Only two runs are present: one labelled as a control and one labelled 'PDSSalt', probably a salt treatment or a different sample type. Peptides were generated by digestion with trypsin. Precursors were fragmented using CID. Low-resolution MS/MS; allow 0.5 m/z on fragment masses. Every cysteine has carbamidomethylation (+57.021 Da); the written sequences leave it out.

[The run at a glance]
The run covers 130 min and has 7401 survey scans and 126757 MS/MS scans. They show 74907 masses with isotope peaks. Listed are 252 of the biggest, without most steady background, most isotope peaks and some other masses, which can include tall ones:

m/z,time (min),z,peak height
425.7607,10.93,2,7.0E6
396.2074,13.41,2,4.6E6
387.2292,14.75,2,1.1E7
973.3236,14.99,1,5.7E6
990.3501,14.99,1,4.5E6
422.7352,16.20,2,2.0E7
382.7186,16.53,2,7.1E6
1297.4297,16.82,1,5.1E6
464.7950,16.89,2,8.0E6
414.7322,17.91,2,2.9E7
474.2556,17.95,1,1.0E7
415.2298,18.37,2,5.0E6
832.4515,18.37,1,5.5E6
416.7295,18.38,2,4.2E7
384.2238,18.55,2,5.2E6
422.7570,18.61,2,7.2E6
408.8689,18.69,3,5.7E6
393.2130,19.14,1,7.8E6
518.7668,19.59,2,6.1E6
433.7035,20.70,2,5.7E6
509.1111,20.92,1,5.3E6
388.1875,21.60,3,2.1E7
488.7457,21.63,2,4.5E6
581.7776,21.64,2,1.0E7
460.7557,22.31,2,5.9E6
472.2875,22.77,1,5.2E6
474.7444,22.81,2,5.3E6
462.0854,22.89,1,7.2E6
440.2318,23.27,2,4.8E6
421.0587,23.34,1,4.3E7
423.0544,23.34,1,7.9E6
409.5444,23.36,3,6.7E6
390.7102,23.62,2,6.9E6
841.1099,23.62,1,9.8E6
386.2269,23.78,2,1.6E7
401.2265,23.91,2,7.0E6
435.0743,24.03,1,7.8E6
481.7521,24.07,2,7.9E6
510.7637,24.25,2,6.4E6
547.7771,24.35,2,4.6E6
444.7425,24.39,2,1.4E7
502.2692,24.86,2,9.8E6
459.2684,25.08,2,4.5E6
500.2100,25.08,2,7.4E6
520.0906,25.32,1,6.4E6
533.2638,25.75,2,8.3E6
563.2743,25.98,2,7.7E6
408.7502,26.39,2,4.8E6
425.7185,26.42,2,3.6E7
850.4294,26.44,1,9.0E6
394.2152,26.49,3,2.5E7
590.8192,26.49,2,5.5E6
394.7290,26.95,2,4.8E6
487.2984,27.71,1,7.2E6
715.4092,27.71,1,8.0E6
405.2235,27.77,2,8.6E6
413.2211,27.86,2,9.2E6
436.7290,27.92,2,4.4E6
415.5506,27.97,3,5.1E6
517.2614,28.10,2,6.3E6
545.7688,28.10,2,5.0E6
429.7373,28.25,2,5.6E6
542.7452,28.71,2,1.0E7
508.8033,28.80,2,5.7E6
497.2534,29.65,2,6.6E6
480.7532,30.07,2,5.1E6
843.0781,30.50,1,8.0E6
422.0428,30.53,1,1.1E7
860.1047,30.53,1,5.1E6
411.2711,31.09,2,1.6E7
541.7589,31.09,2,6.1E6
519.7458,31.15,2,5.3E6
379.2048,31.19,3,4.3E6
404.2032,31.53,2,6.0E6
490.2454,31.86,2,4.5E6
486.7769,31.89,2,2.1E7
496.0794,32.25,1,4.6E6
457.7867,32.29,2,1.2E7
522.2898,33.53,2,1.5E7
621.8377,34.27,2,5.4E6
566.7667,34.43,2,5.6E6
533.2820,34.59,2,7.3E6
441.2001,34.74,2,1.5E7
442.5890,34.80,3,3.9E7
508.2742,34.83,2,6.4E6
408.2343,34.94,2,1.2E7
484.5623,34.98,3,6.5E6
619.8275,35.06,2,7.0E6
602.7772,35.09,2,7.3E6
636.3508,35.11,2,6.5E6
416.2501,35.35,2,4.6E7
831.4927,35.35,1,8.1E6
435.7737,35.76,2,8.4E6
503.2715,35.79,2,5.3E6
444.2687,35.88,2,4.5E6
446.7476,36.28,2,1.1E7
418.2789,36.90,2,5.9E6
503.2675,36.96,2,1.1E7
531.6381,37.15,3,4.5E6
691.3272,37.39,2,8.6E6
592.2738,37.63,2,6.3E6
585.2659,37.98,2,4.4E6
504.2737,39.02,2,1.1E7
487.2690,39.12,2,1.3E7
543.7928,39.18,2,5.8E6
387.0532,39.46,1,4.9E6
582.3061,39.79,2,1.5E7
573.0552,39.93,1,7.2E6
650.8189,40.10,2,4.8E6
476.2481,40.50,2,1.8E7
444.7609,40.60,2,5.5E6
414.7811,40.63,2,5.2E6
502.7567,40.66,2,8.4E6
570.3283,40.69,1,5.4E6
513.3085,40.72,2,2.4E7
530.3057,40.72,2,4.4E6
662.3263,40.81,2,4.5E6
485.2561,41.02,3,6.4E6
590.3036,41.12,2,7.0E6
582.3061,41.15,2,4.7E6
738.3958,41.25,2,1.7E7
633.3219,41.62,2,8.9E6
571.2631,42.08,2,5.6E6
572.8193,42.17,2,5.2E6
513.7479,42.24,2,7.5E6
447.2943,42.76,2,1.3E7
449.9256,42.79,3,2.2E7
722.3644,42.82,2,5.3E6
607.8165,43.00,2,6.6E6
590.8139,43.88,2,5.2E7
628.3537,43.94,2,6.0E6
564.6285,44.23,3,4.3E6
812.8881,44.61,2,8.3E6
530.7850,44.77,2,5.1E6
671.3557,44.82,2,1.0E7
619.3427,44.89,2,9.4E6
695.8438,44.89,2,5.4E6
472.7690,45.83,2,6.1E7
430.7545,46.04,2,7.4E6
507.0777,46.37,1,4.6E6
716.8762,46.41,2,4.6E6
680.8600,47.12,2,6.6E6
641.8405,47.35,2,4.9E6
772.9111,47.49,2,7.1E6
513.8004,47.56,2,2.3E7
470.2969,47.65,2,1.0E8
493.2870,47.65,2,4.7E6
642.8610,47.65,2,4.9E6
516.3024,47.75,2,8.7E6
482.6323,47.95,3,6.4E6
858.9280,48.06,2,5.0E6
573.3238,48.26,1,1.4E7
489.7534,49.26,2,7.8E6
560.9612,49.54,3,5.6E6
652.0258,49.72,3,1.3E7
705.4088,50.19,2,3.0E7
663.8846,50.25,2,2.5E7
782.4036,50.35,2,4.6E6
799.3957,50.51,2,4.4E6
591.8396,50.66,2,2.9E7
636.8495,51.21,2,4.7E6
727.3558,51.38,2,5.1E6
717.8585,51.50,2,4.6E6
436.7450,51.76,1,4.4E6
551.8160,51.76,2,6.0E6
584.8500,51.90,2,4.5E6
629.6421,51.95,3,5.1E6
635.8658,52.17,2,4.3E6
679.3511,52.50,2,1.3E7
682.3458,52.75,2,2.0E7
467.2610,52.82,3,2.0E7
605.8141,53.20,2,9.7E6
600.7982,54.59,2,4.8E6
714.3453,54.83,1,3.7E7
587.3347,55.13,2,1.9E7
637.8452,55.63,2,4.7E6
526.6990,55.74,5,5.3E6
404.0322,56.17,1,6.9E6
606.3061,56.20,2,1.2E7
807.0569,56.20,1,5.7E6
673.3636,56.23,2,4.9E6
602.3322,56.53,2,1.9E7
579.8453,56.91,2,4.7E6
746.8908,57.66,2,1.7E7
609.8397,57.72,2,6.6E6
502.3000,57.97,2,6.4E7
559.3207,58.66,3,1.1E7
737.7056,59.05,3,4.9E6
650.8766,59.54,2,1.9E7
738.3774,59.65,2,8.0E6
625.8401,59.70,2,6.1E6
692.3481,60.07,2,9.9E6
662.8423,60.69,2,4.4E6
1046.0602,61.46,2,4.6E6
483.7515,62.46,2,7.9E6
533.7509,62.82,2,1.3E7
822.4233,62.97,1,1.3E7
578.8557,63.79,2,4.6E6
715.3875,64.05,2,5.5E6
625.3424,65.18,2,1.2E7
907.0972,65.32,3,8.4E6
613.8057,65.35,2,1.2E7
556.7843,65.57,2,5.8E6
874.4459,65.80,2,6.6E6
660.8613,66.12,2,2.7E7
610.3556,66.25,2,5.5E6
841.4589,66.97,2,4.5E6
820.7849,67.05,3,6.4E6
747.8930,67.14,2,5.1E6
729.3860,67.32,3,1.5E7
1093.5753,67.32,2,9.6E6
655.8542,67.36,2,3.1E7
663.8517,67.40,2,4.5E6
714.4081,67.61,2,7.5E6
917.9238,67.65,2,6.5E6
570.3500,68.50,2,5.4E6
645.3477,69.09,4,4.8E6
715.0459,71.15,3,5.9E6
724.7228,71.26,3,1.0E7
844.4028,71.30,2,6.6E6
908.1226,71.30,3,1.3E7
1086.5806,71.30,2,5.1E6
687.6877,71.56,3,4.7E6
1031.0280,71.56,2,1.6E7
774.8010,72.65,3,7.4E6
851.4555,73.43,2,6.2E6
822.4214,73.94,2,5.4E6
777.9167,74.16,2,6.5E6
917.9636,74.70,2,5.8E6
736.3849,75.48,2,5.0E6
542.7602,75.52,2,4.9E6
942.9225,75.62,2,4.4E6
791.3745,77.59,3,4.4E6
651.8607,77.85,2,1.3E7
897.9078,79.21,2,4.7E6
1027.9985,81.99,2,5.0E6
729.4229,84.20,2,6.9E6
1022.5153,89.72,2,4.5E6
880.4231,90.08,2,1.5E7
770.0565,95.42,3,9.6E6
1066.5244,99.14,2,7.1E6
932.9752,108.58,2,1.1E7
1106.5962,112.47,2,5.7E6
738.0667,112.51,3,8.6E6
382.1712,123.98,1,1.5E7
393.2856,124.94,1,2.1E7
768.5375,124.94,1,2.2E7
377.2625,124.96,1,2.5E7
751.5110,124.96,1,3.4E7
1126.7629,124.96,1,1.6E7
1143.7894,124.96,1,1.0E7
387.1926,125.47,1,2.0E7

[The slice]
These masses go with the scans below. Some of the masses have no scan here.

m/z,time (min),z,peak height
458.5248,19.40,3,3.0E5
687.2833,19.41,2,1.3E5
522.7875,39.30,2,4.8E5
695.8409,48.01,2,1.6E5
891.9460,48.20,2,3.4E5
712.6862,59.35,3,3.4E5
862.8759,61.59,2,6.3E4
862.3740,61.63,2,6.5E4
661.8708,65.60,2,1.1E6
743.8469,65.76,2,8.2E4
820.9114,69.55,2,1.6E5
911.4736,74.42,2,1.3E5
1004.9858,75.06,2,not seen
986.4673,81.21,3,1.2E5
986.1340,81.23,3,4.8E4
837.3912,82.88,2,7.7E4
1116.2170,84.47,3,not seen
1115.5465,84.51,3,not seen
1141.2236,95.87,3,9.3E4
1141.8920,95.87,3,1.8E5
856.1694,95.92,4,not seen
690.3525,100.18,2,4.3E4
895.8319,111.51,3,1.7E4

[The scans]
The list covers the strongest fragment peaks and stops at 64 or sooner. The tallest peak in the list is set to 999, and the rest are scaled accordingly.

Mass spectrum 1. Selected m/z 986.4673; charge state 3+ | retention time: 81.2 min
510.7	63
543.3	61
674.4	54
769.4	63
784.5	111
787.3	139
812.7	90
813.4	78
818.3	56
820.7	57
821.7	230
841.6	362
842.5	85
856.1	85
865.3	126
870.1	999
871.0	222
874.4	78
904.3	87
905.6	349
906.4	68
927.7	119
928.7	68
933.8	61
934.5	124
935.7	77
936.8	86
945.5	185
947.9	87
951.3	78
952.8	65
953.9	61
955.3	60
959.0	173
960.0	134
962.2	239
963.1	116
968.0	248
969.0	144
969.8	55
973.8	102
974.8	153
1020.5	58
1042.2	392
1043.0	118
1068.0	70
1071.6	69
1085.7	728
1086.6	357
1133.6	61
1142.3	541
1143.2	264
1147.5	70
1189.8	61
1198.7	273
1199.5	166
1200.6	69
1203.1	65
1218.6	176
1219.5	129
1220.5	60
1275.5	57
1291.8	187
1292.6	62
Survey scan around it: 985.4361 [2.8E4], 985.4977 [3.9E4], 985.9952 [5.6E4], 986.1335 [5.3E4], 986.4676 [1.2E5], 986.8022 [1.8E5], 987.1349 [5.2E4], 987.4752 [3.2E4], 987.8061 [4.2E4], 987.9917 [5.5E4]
Ion assignments: {"510.7": "y10(2+)", "674.4": "b6", "769.4": "b7-H2O", "784.5": "y15(2+)", "787.3": "b7", "812.7": "y16(2+)", "818.3": "y8", "841.6": "y17(2+)", "870.1": "y18(2+)", "874.4": "b8", "905.6": "y19(2+)", "962.2": "y20(2+)", "1020.5": "y10", "1042.2": "y21(2+)", "1085.7": "y22(2+)", "1142.3": "y23(2+)", "1147.5": "b10", "1198.7": "y24(2+)", "1218.6": "b11", "1219.5": "b11 iso1", "1275.5": "b12", "1291.8": "y25(2+)"}
Call: ASSEWILSCLAGGGDIYGVTTGFGGTSHR as its M+1 isotope (confidence 0.90)

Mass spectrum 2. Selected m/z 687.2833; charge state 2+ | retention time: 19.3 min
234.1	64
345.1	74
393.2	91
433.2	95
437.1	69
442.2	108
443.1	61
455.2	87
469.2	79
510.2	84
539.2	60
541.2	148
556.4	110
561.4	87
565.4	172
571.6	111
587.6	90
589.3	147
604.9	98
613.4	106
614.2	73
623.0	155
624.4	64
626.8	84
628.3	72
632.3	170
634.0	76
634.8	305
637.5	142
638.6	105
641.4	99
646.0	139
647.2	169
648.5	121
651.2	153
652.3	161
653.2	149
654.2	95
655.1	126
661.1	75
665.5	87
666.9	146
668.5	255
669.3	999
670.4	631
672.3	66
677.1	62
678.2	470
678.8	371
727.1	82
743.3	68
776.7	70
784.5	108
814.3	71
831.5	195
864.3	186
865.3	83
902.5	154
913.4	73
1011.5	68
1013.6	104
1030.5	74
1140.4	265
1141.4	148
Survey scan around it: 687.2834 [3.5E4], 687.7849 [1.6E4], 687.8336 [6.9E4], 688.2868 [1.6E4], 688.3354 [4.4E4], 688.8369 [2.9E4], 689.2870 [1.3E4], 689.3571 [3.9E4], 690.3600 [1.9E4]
Ion assignments: {"234.1": "y2", "345.1": "y3-H2O", "510.2": "y4", "565.4": "y9(2+)", "623.0": "y10(2+)", "647.2": "y5", "678.2": "precursor-H2O(2+)", "727.1": "b6", "784.5": "y6", "864.3": "b7", "865.3": "b7 iso1", "913.4": "y7", "1140.4": "b9", "1141.4": "b9 iso1"}
Call: [+42.0106]-SDTDEHHFESK (confidence 0.99)

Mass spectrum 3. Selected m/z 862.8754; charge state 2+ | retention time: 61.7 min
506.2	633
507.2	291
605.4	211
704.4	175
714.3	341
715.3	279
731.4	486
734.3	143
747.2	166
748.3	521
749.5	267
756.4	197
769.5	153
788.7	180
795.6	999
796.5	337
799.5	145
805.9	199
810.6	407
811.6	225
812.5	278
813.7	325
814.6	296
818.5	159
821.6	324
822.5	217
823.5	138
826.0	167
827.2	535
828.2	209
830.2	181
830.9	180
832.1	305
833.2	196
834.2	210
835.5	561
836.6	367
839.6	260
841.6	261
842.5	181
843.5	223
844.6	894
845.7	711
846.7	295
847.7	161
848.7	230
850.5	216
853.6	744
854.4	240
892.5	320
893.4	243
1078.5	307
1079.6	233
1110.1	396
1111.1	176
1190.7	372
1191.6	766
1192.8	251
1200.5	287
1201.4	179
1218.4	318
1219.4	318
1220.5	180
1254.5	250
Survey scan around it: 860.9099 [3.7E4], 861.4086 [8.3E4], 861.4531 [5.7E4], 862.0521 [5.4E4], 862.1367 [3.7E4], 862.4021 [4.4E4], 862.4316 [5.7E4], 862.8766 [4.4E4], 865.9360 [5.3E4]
Ion assignments: {"506.2": "y4", "507.2": "y4 iso1", "605.4": "y5", "734.3": "y6", "832.1": "b8", "833.2": "b8 iso1", "835.5": "y7", "836.6": "y7 iso1", "853.6": "precursor-H2O(2+)", "892.5": "y8", "1078.5": "y9", "1079.6": "y9 iso1", "1200.5": "b12-H2O", "1201.4": "b12-H2O iso1", "1218.4": "b12"}
Call: GTDDDAAWGTEVPDFK as its M+1 isotope (confidence 0.99)

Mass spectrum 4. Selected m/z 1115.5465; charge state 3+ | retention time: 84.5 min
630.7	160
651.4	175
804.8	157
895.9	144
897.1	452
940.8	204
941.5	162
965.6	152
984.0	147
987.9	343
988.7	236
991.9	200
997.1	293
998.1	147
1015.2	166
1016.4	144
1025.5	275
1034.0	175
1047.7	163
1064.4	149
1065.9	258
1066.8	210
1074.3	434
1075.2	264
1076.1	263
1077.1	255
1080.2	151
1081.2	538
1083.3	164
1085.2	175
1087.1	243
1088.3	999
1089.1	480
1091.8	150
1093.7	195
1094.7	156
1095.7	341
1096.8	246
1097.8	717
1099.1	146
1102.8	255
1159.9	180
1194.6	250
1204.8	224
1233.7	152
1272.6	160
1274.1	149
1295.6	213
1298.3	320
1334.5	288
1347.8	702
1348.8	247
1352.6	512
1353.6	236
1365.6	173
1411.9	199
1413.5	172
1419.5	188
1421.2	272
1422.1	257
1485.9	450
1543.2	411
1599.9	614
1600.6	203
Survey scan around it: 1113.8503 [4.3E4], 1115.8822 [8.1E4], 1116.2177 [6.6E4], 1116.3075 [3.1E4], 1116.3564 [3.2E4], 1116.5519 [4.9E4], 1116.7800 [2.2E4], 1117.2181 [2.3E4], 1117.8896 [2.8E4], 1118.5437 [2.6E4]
Ion assignments: {"651.4": "y5", "804.8": "b16(2+)", "897.1": "b18(2+)", "940.8": "b19(2+)", "997.1": "b20(2+)", "1025.5": "b21(2+)", "1194.6": "y10", "1233.7": "b25(2+)", "1295.6": "y11", "1298.3": "b26(2+)", "1347.8": "b27(2+)", "1352.6": "y12", "1353.6": "y12 iso1", "1421.2": "b28(2+)", "1485.9": "b29(2+)", "1543.2": "b30(2+)", "1599.9": "b31(2+)"}
Call: NTSAEVIQHGACLGLGLASLGTADEEVFEDIK (confidence 0.90)

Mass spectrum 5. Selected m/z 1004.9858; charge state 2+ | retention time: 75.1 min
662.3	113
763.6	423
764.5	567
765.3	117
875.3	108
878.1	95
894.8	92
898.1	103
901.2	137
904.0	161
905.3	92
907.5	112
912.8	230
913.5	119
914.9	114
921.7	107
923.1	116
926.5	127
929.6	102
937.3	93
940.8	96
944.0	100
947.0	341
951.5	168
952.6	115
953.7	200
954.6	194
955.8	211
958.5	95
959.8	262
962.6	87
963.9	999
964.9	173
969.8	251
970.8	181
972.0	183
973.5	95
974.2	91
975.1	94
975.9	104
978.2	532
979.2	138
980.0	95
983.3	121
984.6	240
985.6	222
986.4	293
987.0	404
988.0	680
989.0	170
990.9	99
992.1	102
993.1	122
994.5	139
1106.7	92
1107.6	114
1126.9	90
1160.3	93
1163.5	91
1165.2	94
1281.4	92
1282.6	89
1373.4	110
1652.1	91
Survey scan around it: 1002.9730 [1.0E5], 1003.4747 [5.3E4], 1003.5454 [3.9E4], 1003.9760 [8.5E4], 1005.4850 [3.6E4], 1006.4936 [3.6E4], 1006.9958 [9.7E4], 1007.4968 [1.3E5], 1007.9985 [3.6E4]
Ion assignments: {"662.3": "y6", "1107.6": "y10"}
Call: IAPSMLSSDFANLASEAER (confidence 0.60)

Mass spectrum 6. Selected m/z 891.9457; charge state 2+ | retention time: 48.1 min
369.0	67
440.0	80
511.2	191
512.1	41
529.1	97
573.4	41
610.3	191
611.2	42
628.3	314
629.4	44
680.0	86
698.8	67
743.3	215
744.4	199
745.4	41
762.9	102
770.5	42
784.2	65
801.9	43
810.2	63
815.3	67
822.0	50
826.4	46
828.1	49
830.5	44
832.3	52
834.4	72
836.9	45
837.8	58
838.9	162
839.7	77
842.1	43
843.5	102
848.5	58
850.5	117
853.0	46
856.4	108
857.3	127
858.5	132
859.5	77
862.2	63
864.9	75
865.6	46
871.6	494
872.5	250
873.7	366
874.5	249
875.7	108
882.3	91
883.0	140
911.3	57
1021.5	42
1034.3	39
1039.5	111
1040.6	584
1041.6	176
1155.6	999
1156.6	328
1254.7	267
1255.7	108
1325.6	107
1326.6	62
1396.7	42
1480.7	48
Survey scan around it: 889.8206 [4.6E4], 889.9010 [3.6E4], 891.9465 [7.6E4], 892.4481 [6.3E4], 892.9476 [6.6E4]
Ion assignments: {"369.0": "b3-H2O", "511.2": "b5-H2O", "529.1": "b5", "610.3": "b6-H2O", "628.3": "b6", "629.4": "b6 iso1", "698.8": "y16(2+)", "743.3": "b7", "744.4": "y8", "745.4": "y8 iso1", "762.9": "y17(2+)", "872.5": "y10", "883.0": "precursor-H2O(2+)", "911.3": "b9", "1021.5": "b11-H2O", "1039.5": "b11", "1040.6": "y12", "1041.6": "y12 iso1", "1155.6": "y13", "1156.6": "y13 iso1", "1254.7": "y14", "1255.7": "y14 iso1", "1325.6": "y15", "1326.6": "y15 iso1", "1396.7": "y16", "1480.7": "b16"}
Call: EEQAAVDPAGAGEIAAGVK (confidence 0.99)

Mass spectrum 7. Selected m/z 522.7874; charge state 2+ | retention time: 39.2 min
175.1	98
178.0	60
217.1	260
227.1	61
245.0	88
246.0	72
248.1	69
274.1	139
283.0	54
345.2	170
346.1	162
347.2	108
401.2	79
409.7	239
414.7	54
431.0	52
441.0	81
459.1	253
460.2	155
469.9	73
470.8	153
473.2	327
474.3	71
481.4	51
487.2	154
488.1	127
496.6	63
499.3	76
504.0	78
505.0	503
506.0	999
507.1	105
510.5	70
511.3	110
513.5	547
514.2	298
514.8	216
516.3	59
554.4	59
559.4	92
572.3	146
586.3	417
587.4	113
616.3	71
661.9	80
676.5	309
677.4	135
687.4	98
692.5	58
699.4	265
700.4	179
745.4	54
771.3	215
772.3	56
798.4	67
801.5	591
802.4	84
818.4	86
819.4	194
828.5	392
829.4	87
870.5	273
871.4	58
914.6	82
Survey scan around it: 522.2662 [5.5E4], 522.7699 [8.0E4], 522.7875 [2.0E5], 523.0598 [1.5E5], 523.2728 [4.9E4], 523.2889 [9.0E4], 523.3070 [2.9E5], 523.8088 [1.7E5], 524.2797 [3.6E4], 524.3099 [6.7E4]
Ion assignments: {"175.1": "y1", "217.1": "b2", "274.1": "y2", "345.2": "y3", "346.1": "b3", "414.7": "y7(2+)", "459.1": "b4", "473.2": "y4", "474.3": "y4 iso1", "513.5": "precursor-H2O(2+)", "572.3": "b5", "586.3": "y5", "587.4": "y5 iso1", "699.4": "y6", "771.3": "b7", "772.3": "b7 iso1", "828.5": "y7", "829.4": "y7 iso1", "870.5": "b8", "871.4": "b8 iso1"}
Call: SEEILQAVR (confidence 0.99)

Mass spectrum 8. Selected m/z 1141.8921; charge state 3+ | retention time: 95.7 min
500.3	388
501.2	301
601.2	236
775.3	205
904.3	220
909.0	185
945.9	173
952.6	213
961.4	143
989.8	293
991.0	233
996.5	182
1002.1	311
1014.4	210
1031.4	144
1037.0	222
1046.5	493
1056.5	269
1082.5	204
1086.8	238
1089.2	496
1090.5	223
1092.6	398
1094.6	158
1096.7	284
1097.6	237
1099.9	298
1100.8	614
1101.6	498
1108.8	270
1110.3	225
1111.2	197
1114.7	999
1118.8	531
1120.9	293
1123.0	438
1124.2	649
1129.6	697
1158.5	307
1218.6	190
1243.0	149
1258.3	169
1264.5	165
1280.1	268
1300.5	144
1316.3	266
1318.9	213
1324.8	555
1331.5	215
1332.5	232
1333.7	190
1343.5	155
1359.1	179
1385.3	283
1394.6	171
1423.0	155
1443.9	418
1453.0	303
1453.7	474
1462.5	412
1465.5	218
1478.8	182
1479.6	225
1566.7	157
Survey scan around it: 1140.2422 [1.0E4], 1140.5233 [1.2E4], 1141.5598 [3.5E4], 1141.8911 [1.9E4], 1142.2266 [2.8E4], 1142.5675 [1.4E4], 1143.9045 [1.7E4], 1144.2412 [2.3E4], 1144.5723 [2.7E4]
Ion assignments: {"500.3": "y4", "601.2": "y5", "775.3": "y7", "904.3": "y8", "1014.4": "y9-H2O", "1046.5": "b18(2+) or y19(2+)", "1056.5": "b9", "1089.2": "y10", "1158.5": "b20-H2O(2+)", "1218.6": "y11", "1324.8": "b23(2+)", "1331.5": "y12", "1332.5": "b11", "1462.5": "b26(2+)", "1479.6": "b12", "1566.7": "b13"}
Call: VPFEFYGTN[+0.9840]YIFSVNQALLEGQESSTPLDR as its M+1 isotope (confidence 0.45) / VPFEFYGTNYIFSVNQALLEGQESSTPLDR as its M+2 isotope (confidence 0.30) / VPFEFYGTNYIFSVN[+0.9840]QALLEGQESSTPLDR as its M+1 isotope (confidence 0.10)

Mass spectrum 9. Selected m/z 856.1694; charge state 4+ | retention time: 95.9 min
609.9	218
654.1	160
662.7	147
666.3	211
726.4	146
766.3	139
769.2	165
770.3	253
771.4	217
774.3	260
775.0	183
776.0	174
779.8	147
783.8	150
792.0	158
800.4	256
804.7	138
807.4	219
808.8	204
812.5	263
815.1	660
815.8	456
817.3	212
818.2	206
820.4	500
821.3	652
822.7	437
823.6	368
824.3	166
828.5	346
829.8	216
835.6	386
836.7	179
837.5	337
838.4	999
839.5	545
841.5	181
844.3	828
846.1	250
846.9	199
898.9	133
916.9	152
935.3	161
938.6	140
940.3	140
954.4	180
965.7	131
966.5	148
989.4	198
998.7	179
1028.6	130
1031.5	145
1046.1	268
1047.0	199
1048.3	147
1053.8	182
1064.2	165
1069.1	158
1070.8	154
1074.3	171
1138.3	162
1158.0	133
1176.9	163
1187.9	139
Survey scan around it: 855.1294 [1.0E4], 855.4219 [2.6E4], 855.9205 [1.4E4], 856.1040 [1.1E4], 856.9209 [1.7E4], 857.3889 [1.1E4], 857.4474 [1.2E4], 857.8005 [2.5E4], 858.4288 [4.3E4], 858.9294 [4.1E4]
Ion assignments: {"822.7": "y15(2+)", "1046.1": "y19(2+) or b18(2+)"}
Call: VPFEFYGTNYIFSVNQALLEGQESSTPLDR (confidence 0.60)

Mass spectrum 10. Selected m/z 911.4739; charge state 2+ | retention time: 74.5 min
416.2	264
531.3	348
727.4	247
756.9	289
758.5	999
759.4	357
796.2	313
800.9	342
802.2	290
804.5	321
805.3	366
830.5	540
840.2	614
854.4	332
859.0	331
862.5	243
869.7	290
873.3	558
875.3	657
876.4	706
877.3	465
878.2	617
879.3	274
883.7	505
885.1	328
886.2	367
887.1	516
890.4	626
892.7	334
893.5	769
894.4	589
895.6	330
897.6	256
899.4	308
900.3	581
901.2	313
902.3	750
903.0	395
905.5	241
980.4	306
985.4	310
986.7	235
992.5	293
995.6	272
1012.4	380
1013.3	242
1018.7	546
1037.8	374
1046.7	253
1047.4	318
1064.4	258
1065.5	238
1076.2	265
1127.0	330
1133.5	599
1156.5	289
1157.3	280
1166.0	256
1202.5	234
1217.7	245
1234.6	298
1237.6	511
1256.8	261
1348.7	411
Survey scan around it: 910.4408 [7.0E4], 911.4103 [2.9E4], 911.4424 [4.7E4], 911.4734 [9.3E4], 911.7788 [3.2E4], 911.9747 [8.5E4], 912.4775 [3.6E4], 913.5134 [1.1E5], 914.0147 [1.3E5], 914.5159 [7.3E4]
Ion assignments: {"416.2": "y4", "531.3": "y5", "758.5": "y8", "759.4": "y8 iso1", "804.5": "b7 or y15(2+)", "902.3": "precursor-H2O(2+)", "905.5": "y9", "1018.7": "y10", "1046.7": "b9-H2O", "1064.4": "b9", "1133.5": "y11", "1217.7": "y12-NH3", "1234.6": "y12", "1348.7": "y13"}
Call: LTQMNTDLFGGIDAVVK (confidence 0.99)

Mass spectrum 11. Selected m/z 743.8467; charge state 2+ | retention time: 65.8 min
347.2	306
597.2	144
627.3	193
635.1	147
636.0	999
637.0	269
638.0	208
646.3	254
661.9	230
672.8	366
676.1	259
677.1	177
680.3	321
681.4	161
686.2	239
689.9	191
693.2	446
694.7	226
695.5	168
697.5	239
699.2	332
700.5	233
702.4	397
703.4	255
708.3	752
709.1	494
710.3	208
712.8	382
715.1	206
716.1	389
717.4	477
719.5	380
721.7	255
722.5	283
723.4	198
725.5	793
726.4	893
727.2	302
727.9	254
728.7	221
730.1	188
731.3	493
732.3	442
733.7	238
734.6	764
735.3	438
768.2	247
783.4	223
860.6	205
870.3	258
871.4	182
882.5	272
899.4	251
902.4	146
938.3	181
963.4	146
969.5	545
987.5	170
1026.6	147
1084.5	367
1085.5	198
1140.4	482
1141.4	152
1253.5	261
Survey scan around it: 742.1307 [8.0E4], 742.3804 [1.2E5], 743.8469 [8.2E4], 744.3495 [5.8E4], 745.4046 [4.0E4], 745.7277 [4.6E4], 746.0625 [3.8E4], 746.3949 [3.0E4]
Ion assignments: {"347.2": "y3", "636.0": "y10(2+)", "719.5": "y6", "734.6": "precursor-H2O(2+)", "768.2": "b6", "882.5": "y7", "969.5": "y8", "1084.5": "y9", "1085.5": "y9 iso1", "1140.4": "b9", "1141.4": "b9 iso1", "1253.5": "b10"}
Call: TDWDSYCLVLSK (confidence 0.99)

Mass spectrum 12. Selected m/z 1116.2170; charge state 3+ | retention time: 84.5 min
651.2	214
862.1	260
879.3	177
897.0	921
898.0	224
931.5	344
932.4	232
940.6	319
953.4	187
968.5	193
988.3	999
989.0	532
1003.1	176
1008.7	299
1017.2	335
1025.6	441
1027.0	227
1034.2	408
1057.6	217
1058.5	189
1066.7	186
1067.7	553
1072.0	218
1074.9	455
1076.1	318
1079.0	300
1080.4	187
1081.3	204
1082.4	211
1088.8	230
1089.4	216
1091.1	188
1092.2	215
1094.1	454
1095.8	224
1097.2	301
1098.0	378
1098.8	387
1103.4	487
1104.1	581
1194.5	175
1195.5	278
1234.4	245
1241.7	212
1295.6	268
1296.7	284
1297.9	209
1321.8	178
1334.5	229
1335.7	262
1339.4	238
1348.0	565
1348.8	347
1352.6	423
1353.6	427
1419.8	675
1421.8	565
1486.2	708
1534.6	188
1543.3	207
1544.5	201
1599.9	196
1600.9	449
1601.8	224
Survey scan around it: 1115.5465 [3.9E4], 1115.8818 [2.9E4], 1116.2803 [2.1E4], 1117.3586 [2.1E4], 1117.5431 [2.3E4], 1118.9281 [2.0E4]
Ion assignments: {"651.2": "y5", "879.3": "y7", "897.0": "b18(2+)", "940.6": "b19(2+)", "1008.7": "y8", "1025.6": "b21(2+)", "1194.5": "y10", "1295.6": "y11", "1334.5": "y12-H2O", "1348.0": "b27(2+)", "1352.6": "y12", "1543.3": "b30(2+)", "1599.9": "b31(2+)"}
Call: NTSAEVIQHGACLGLGLASLGTADEEVFEDIK as its M+2 isotope (confidence 0.90)

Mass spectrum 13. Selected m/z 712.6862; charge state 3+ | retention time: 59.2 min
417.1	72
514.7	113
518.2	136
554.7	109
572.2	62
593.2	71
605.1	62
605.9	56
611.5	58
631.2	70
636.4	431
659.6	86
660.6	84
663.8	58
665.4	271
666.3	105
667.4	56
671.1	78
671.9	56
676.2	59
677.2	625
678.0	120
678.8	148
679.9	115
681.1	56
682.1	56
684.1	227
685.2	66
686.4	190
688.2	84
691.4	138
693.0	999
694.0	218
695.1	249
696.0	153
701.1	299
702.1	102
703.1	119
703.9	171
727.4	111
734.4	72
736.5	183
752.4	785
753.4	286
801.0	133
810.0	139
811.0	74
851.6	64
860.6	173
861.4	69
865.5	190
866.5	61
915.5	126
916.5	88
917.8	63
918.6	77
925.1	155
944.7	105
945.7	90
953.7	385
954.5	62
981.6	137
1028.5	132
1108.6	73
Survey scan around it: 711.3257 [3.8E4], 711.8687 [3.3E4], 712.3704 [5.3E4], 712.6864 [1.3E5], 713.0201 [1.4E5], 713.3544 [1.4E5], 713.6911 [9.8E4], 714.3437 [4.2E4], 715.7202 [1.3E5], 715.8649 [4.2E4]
Ion assignments: {"514.7": "b10(2+)", "518.2": "y4", "554.7": "y9(2+)", "572.2": "b11(2+)", "611.5": "y10(2+)", "636.4": "b12(2+)", "665.4": "y5", "666.3": "y5 iso1", "693.0": "b13(2+)", "727.4": "b14-H2O(2+)", "734.4": "y6-H2O", "736.5": "b14(2+)", "752.4": "y6", "753.4": "y6 iso1", "801.0": "b15-H2O(2+)", "810.0": "b15(2+)", "860.6": "y15(2+) or b16(2+)", "865.5": "y7", "866.5": "y7 iso1", "915.5": "b9", "916.5": "b9 iso1", "925.1": "b17(2+)", "953.7": "y17(2+)", "981.6": "b18(2+)", "1028.5": "b10", "1108.6": "y9"}
Call: TEADSKDPAIDQLSFTELR (confidence 0.99)

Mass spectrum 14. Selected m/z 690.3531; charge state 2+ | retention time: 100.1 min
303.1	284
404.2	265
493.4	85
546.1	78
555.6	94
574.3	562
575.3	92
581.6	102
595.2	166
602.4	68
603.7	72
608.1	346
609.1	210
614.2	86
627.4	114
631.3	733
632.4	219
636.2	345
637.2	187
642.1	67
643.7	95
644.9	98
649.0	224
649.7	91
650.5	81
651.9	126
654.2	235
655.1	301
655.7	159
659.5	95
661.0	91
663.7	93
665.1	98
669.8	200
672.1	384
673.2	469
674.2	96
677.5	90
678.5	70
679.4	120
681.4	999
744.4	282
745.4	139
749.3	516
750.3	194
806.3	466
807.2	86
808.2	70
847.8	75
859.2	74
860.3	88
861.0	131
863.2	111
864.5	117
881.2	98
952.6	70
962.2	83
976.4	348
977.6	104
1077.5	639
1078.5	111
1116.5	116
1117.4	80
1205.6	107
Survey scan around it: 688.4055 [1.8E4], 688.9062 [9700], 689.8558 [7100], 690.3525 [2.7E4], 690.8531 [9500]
Ion assignments: {"303.1": "b2-H2O or y3", "404.2": "y4", "574.3": "y6", "575.3": "y6 iso1", "603.7": "y12(2+)", "631.3": "y7", "632.4": "y7 iso1", "636.2": "b5", "637.2": "b5 iso1", "681.4": "precursor-H2O(2+)", "744.4": "y8", "745.4": "y8 iso1", "749.3": "b6", "750.3": "b6 iso1", "806.3": "b7", "807.2": "b7 iso1", "863.2": "b8", "976.4": "b9", "977.6": "b9 iso1", "1077.5": "b10", "1078.5": "b10 iso1", "1116.5": "b11-H2O", "1117.4": "b11-H2O iso1", "1205.6": "b12"}
Call: [+42.0106]-MFSDIIGGLTGAR (confidence 0.99)

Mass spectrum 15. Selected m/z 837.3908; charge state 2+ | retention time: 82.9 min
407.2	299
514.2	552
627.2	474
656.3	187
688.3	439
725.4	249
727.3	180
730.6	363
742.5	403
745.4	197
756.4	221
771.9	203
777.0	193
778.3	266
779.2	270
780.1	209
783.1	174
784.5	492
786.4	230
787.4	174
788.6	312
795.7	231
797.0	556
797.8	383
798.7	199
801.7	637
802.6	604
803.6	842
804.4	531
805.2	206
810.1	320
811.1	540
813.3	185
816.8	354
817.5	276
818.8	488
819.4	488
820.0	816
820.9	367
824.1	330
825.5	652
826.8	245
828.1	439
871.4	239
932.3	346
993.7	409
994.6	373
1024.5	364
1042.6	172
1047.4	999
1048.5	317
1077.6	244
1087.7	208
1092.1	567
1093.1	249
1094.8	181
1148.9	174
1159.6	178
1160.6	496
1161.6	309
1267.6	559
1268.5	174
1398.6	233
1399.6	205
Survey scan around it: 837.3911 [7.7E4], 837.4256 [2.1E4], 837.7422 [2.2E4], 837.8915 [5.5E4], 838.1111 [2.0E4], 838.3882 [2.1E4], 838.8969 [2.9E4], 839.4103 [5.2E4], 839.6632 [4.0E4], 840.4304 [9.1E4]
Ion assignments: {"407.2": "y3", "514.2": "b5", "627.2": "b6", "688.3": "y6", "725.4": "b7-NH3 or y13(2+)", "742.5": "b7", "786.4": "y7-NH3", "803.6": "y7", "804.4": "y7 iso1", "828.1": "precursor-H2O(2+)", "871.4": "b8", "932.3": "y8", "1047.4": "y9", "1048.5": "y9 iso1", "1160.6": "y10", "1161.6": "y10 iso1", "1267.6": "b12", "1268.5": "b12 iso1", "1398.6": "b13", "1399.6": "b13 iso1"}
Call: [-17.0265]-QLSAMLDEDPALMEK (confidence 0.99)

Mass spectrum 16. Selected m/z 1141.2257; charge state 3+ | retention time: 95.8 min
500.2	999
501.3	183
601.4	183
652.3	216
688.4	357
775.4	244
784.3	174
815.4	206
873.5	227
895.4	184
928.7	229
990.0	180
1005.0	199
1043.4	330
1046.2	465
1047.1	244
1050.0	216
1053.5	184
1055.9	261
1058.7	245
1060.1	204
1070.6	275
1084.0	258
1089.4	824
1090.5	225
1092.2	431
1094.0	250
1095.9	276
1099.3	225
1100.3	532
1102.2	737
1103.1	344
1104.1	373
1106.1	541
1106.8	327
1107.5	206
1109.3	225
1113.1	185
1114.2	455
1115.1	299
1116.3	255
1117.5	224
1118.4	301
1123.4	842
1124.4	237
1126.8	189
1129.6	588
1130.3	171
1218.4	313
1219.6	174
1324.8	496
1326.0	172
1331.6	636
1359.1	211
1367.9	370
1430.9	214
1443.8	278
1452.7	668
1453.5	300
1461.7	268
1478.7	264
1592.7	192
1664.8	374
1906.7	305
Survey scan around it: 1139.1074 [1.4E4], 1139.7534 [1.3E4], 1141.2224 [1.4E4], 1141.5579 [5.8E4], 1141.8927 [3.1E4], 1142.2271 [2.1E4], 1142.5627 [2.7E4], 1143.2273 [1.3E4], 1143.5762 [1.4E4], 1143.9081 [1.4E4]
Ion assignments: {"500.2": "y4", "501.3": "y4 iso1", "601.4": "y5", "688.4": "y6", "775.4": "y7", "990.0": "b17(2+)", "1046.2": "y19(2+) or b18(2+)", "1089.4": "y10", "1090.5": "y10 iso1", "1102.2": "y20(2+) or b19(2+)", "1218.4": "y11 or b10", "1331.6": "y12 or b11", "1359.1": "b24-H2O(2+) or b24-NH3(2+)", "1367.9": "b24(2+)", "1452.7": "b26-H2O(2+)", "1461.7": "b26(2+) or b12-NH3", "1478.7": "b12", "1664.8": "b14"}
Call: VPFEFYGTNYIFSVNQALLEGQESSTPLDR (confidence 0.90)

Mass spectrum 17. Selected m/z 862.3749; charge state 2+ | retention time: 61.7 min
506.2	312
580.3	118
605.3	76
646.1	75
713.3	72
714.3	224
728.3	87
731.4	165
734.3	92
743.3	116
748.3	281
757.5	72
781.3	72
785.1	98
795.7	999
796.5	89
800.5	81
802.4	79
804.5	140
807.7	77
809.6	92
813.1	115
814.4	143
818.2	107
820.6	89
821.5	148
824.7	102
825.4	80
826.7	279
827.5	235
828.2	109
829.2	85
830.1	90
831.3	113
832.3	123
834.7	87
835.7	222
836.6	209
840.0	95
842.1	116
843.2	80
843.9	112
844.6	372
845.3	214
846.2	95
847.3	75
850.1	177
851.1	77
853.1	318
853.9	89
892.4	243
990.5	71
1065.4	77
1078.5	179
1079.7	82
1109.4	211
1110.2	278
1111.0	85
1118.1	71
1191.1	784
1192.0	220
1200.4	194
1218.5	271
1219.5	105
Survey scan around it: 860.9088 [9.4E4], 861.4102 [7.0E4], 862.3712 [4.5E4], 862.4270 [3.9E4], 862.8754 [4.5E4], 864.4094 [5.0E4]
Ion assignments: {"506.2": "y4", "605.3": "y5", "646.1": "b7", "734.3": "y6", "814.4": "b8-H2O", "832.3": "b8", "853.1": "precursor-H2O(2+)", "892.4": "y8", "990.5": "b10", "1078.5": "y9", "1079.7": "y9 iso1", "1200.4": "b12-H2O", "1218.5": "b12", "1219.5": "b12 iso1"}
Call: GTDDDAAWGTEVPDFK (confidence 0.90)

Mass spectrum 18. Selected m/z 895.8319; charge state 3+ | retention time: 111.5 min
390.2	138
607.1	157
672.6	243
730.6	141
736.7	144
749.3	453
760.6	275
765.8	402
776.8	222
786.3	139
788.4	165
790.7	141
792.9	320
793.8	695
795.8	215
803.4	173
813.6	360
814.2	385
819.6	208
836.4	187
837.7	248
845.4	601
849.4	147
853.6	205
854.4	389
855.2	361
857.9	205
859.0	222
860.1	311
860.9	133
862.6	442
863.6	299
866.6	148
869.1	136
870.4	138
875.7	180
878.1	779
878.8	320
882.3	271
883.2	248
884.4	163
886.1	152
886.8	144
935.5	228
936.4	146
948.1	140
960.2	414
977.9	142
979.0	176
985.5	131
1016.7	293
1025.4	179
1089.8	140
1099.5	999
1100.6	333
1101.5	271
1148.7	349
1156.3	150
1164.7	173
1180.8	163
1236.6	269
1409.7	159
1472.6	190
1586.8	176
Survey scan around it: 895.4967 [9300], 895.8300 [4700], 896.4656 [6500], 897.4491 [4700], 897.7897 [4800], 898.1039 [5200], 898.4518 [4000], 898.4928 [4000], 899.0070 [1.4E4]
Ion assignments: {"607.1": "y11(2+)", "672.6": "b12(2+)", "736.7": "b13(2+)", "776.8": "y14(2+)", "788.4": "y7", "792.9": "b14(2+)", "1099.5": "y10", "1100.6": "y10 iso1", "1236.6": "y22(2+)"}
Call: LVFEPFGLVELVQLPVDPLTGLCK as its M+2 isotope (confidence 0.55)

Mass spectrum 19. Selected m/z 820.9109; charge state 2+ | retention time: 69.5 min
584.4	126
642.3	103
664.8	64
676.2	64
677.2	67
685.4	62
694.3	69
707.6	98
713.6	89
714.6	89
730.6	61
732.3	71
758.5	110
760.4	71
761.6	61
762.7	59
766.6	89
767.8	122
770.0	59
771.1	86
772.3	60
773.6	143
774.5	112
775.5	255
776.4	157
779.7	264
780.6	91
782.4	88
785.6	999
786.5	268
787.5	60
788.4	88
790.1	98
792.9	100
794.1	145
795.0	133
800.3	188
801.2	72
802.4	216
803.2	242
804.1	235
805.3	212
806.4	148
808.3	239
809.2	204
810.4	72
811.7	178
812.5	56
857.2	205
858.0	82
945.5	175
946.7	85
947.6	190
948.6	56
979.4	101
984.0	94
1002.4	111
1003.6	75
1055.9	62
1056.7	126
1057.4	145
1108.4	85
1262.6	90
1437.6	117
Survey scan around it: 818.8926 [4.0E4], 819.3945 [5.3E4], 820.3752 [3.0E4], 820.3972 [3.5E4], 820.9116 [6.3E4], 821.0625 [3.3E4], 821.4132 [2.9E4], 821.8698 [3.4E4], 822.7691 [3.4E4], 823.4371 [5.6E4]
Ion assignments: {"584.4": "y6", "676.2": "b6-H2O", "677.2": "b6-NH3", "685.4": "y7", "694.3": "b6", "782.4": "y8-H2O", "800.3": "y8", "801.2": "y8 iso1", "811.7": "precursor-H2O(2+)", "947.6": "y9", "948.6": "y9 iso1", "1057.4": "b9", "1262.6": "y12", "1437.6": "b13"}
Call: NTYSDLFDTPVLAGK (confidence 0.90)

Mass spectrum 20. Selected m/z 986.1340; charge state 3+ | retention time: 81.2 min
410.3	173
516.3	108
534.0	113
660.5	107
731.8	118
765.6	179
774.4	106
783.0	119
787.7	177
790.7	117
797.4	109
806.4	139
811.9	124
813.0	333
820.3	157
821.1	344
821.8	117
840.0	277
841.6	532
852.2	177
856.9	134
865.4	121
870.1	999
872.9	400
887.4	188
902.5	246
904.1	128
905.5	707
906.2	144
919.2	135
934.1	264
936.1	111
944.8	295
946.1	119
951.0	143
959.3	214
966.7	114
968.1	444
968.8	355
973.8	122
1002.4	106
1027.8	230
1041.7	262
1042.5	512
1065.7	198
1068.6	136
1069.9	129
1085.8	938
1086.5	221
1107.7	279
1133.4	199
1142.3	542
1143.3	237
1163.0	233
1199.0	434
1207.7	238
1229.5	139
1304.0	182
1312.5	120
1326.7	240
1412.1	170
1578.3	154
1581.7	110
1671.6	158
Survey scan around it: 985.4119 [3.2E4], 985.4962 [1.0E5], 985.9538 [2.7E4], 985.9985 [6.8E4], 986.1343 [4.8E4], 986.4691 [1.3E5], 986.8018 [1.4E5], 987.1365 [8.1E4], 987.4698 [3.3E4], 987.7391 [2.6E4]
Ion assignments: {"813.0": "y16(2+)", "841.6": "y17(2+)", "870.1": "y18(2+)", "902.5": "y9-NH3", "905.5": "y19(2+)", "919.2": "y9 or b18(2+)", "968.8": "b19(2+)", "1042.5": "y21(2+)", "1069.9": "b21(2+)", "1085.8": "y22(2+)", "1142.3": "y23(2+)", "1199.0": "y24(2+)", "1229.5": "b25(2+)"}
Call: ASSEWILSCLAGGGDIYGVTTGFGGTSHR (confidence 0.90)

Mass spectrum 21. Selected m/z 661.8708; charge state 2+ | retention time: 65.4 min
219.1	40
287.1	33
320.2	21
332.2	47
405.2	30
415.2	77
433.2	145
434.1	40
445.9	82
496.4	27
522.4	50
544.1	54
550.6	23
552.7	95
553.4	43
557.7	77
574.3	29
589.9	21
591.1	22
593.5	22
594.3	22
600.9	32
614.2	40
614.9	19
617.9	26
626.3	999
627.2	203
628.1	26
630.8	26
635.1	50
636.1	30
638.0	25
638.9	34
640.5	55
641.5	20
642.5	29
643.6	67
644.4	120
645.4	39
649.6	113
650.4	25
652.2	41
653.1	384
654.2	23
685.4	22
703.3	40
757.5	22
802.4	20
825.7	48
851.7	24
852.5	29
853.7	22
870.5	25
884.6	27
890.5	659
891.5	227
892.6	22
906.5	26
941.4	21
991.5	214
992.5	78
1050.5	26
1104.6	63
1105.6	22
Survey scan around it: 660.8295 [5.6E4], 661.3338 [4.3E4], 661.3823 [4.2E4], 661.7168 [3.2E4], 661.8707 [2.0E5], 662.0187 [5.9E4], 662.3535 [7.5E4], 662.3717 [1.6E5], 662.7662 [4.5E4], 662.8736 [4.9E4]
Ion assignments: {"219.1": "b2", "332.2": "b3", "405.2": "a4", "415.2": "b4-H2O", "433.2": "b4", "434.1": "b4 iso1", "445.9": "y7(2+)", "552.7": "y9(2+)", "653.1": "precursor-H2O(2+)", "890.5": "y7", "891.5": "y7 iso1", "991.5": "y8", "992.5": "y8 iso1", "1104.6": "y9", "1105.6": "y9 iso1"}
Call: FALTPEQYILK (confidence 0.90)

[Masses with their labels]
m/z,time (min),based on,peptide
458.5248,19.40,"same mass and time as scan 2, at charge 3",[+42.0106]-SDTDEHHFESK
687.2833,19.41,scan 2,[+42.0106]-SDTDEHHFESK
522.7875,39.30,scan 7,SEEILQAVR
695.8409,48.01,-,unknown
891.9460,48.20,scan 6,EEQAAVDPAGAGEIAAGVK
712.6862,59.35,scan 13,TEADSKDPAIDQLSFTELR
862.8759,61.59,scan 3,GTDDDAAWGTEVPDFK as its M+1 isotope
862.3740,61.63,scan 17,GTDDDAAWGTEVPDFK
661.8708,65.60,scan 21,FALTPEQYILK
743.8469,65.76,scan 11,TDWDSYCLVLSK
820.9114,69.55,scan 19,NTYSDLFDTPVLAGK
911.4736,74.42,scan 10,LTQMNTDLFGGIDAVVK
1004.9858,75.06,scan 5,IAPSMLSSDFANLASEAER (uncertain)
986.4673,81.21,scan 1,ASSEWILSCLAGGGDIYGVTTGFGGTSHR as its M+1 isotope
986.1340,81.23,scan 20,ASSEWILSCLAGGGDIYGVTTGFGGTSHR
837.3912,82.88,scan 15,[-17.0265]-QLSAMLDEDPALMEK
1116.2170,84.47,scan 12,NTSAEVIQHGACLGLGLASLGTADEEVFEDIK as its M+2 isotope
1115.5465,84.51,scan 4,NTSAEVIQHGACLGLGLASLGTADEEVFEDIK
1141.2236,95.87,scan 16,VPFEFYGTNYIFSVNQALLEGQESSTPLDR
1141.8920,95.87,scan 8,VPFEFYGTN[+0.9840]YIFSVNQALLEGQESSTPLDR as its M+1 isotope (uncertain)
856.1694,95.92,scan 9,VPFEFYGTNYIFSVNQALLEGQESSTPLDR (uncertain)
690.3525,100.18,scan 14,[+42.0106]-MFSDIIGGLTGAR
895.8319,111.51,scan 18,LVFEPFGLVELVQLPVDPLTGLCK as its M+2 isotope (uncertain)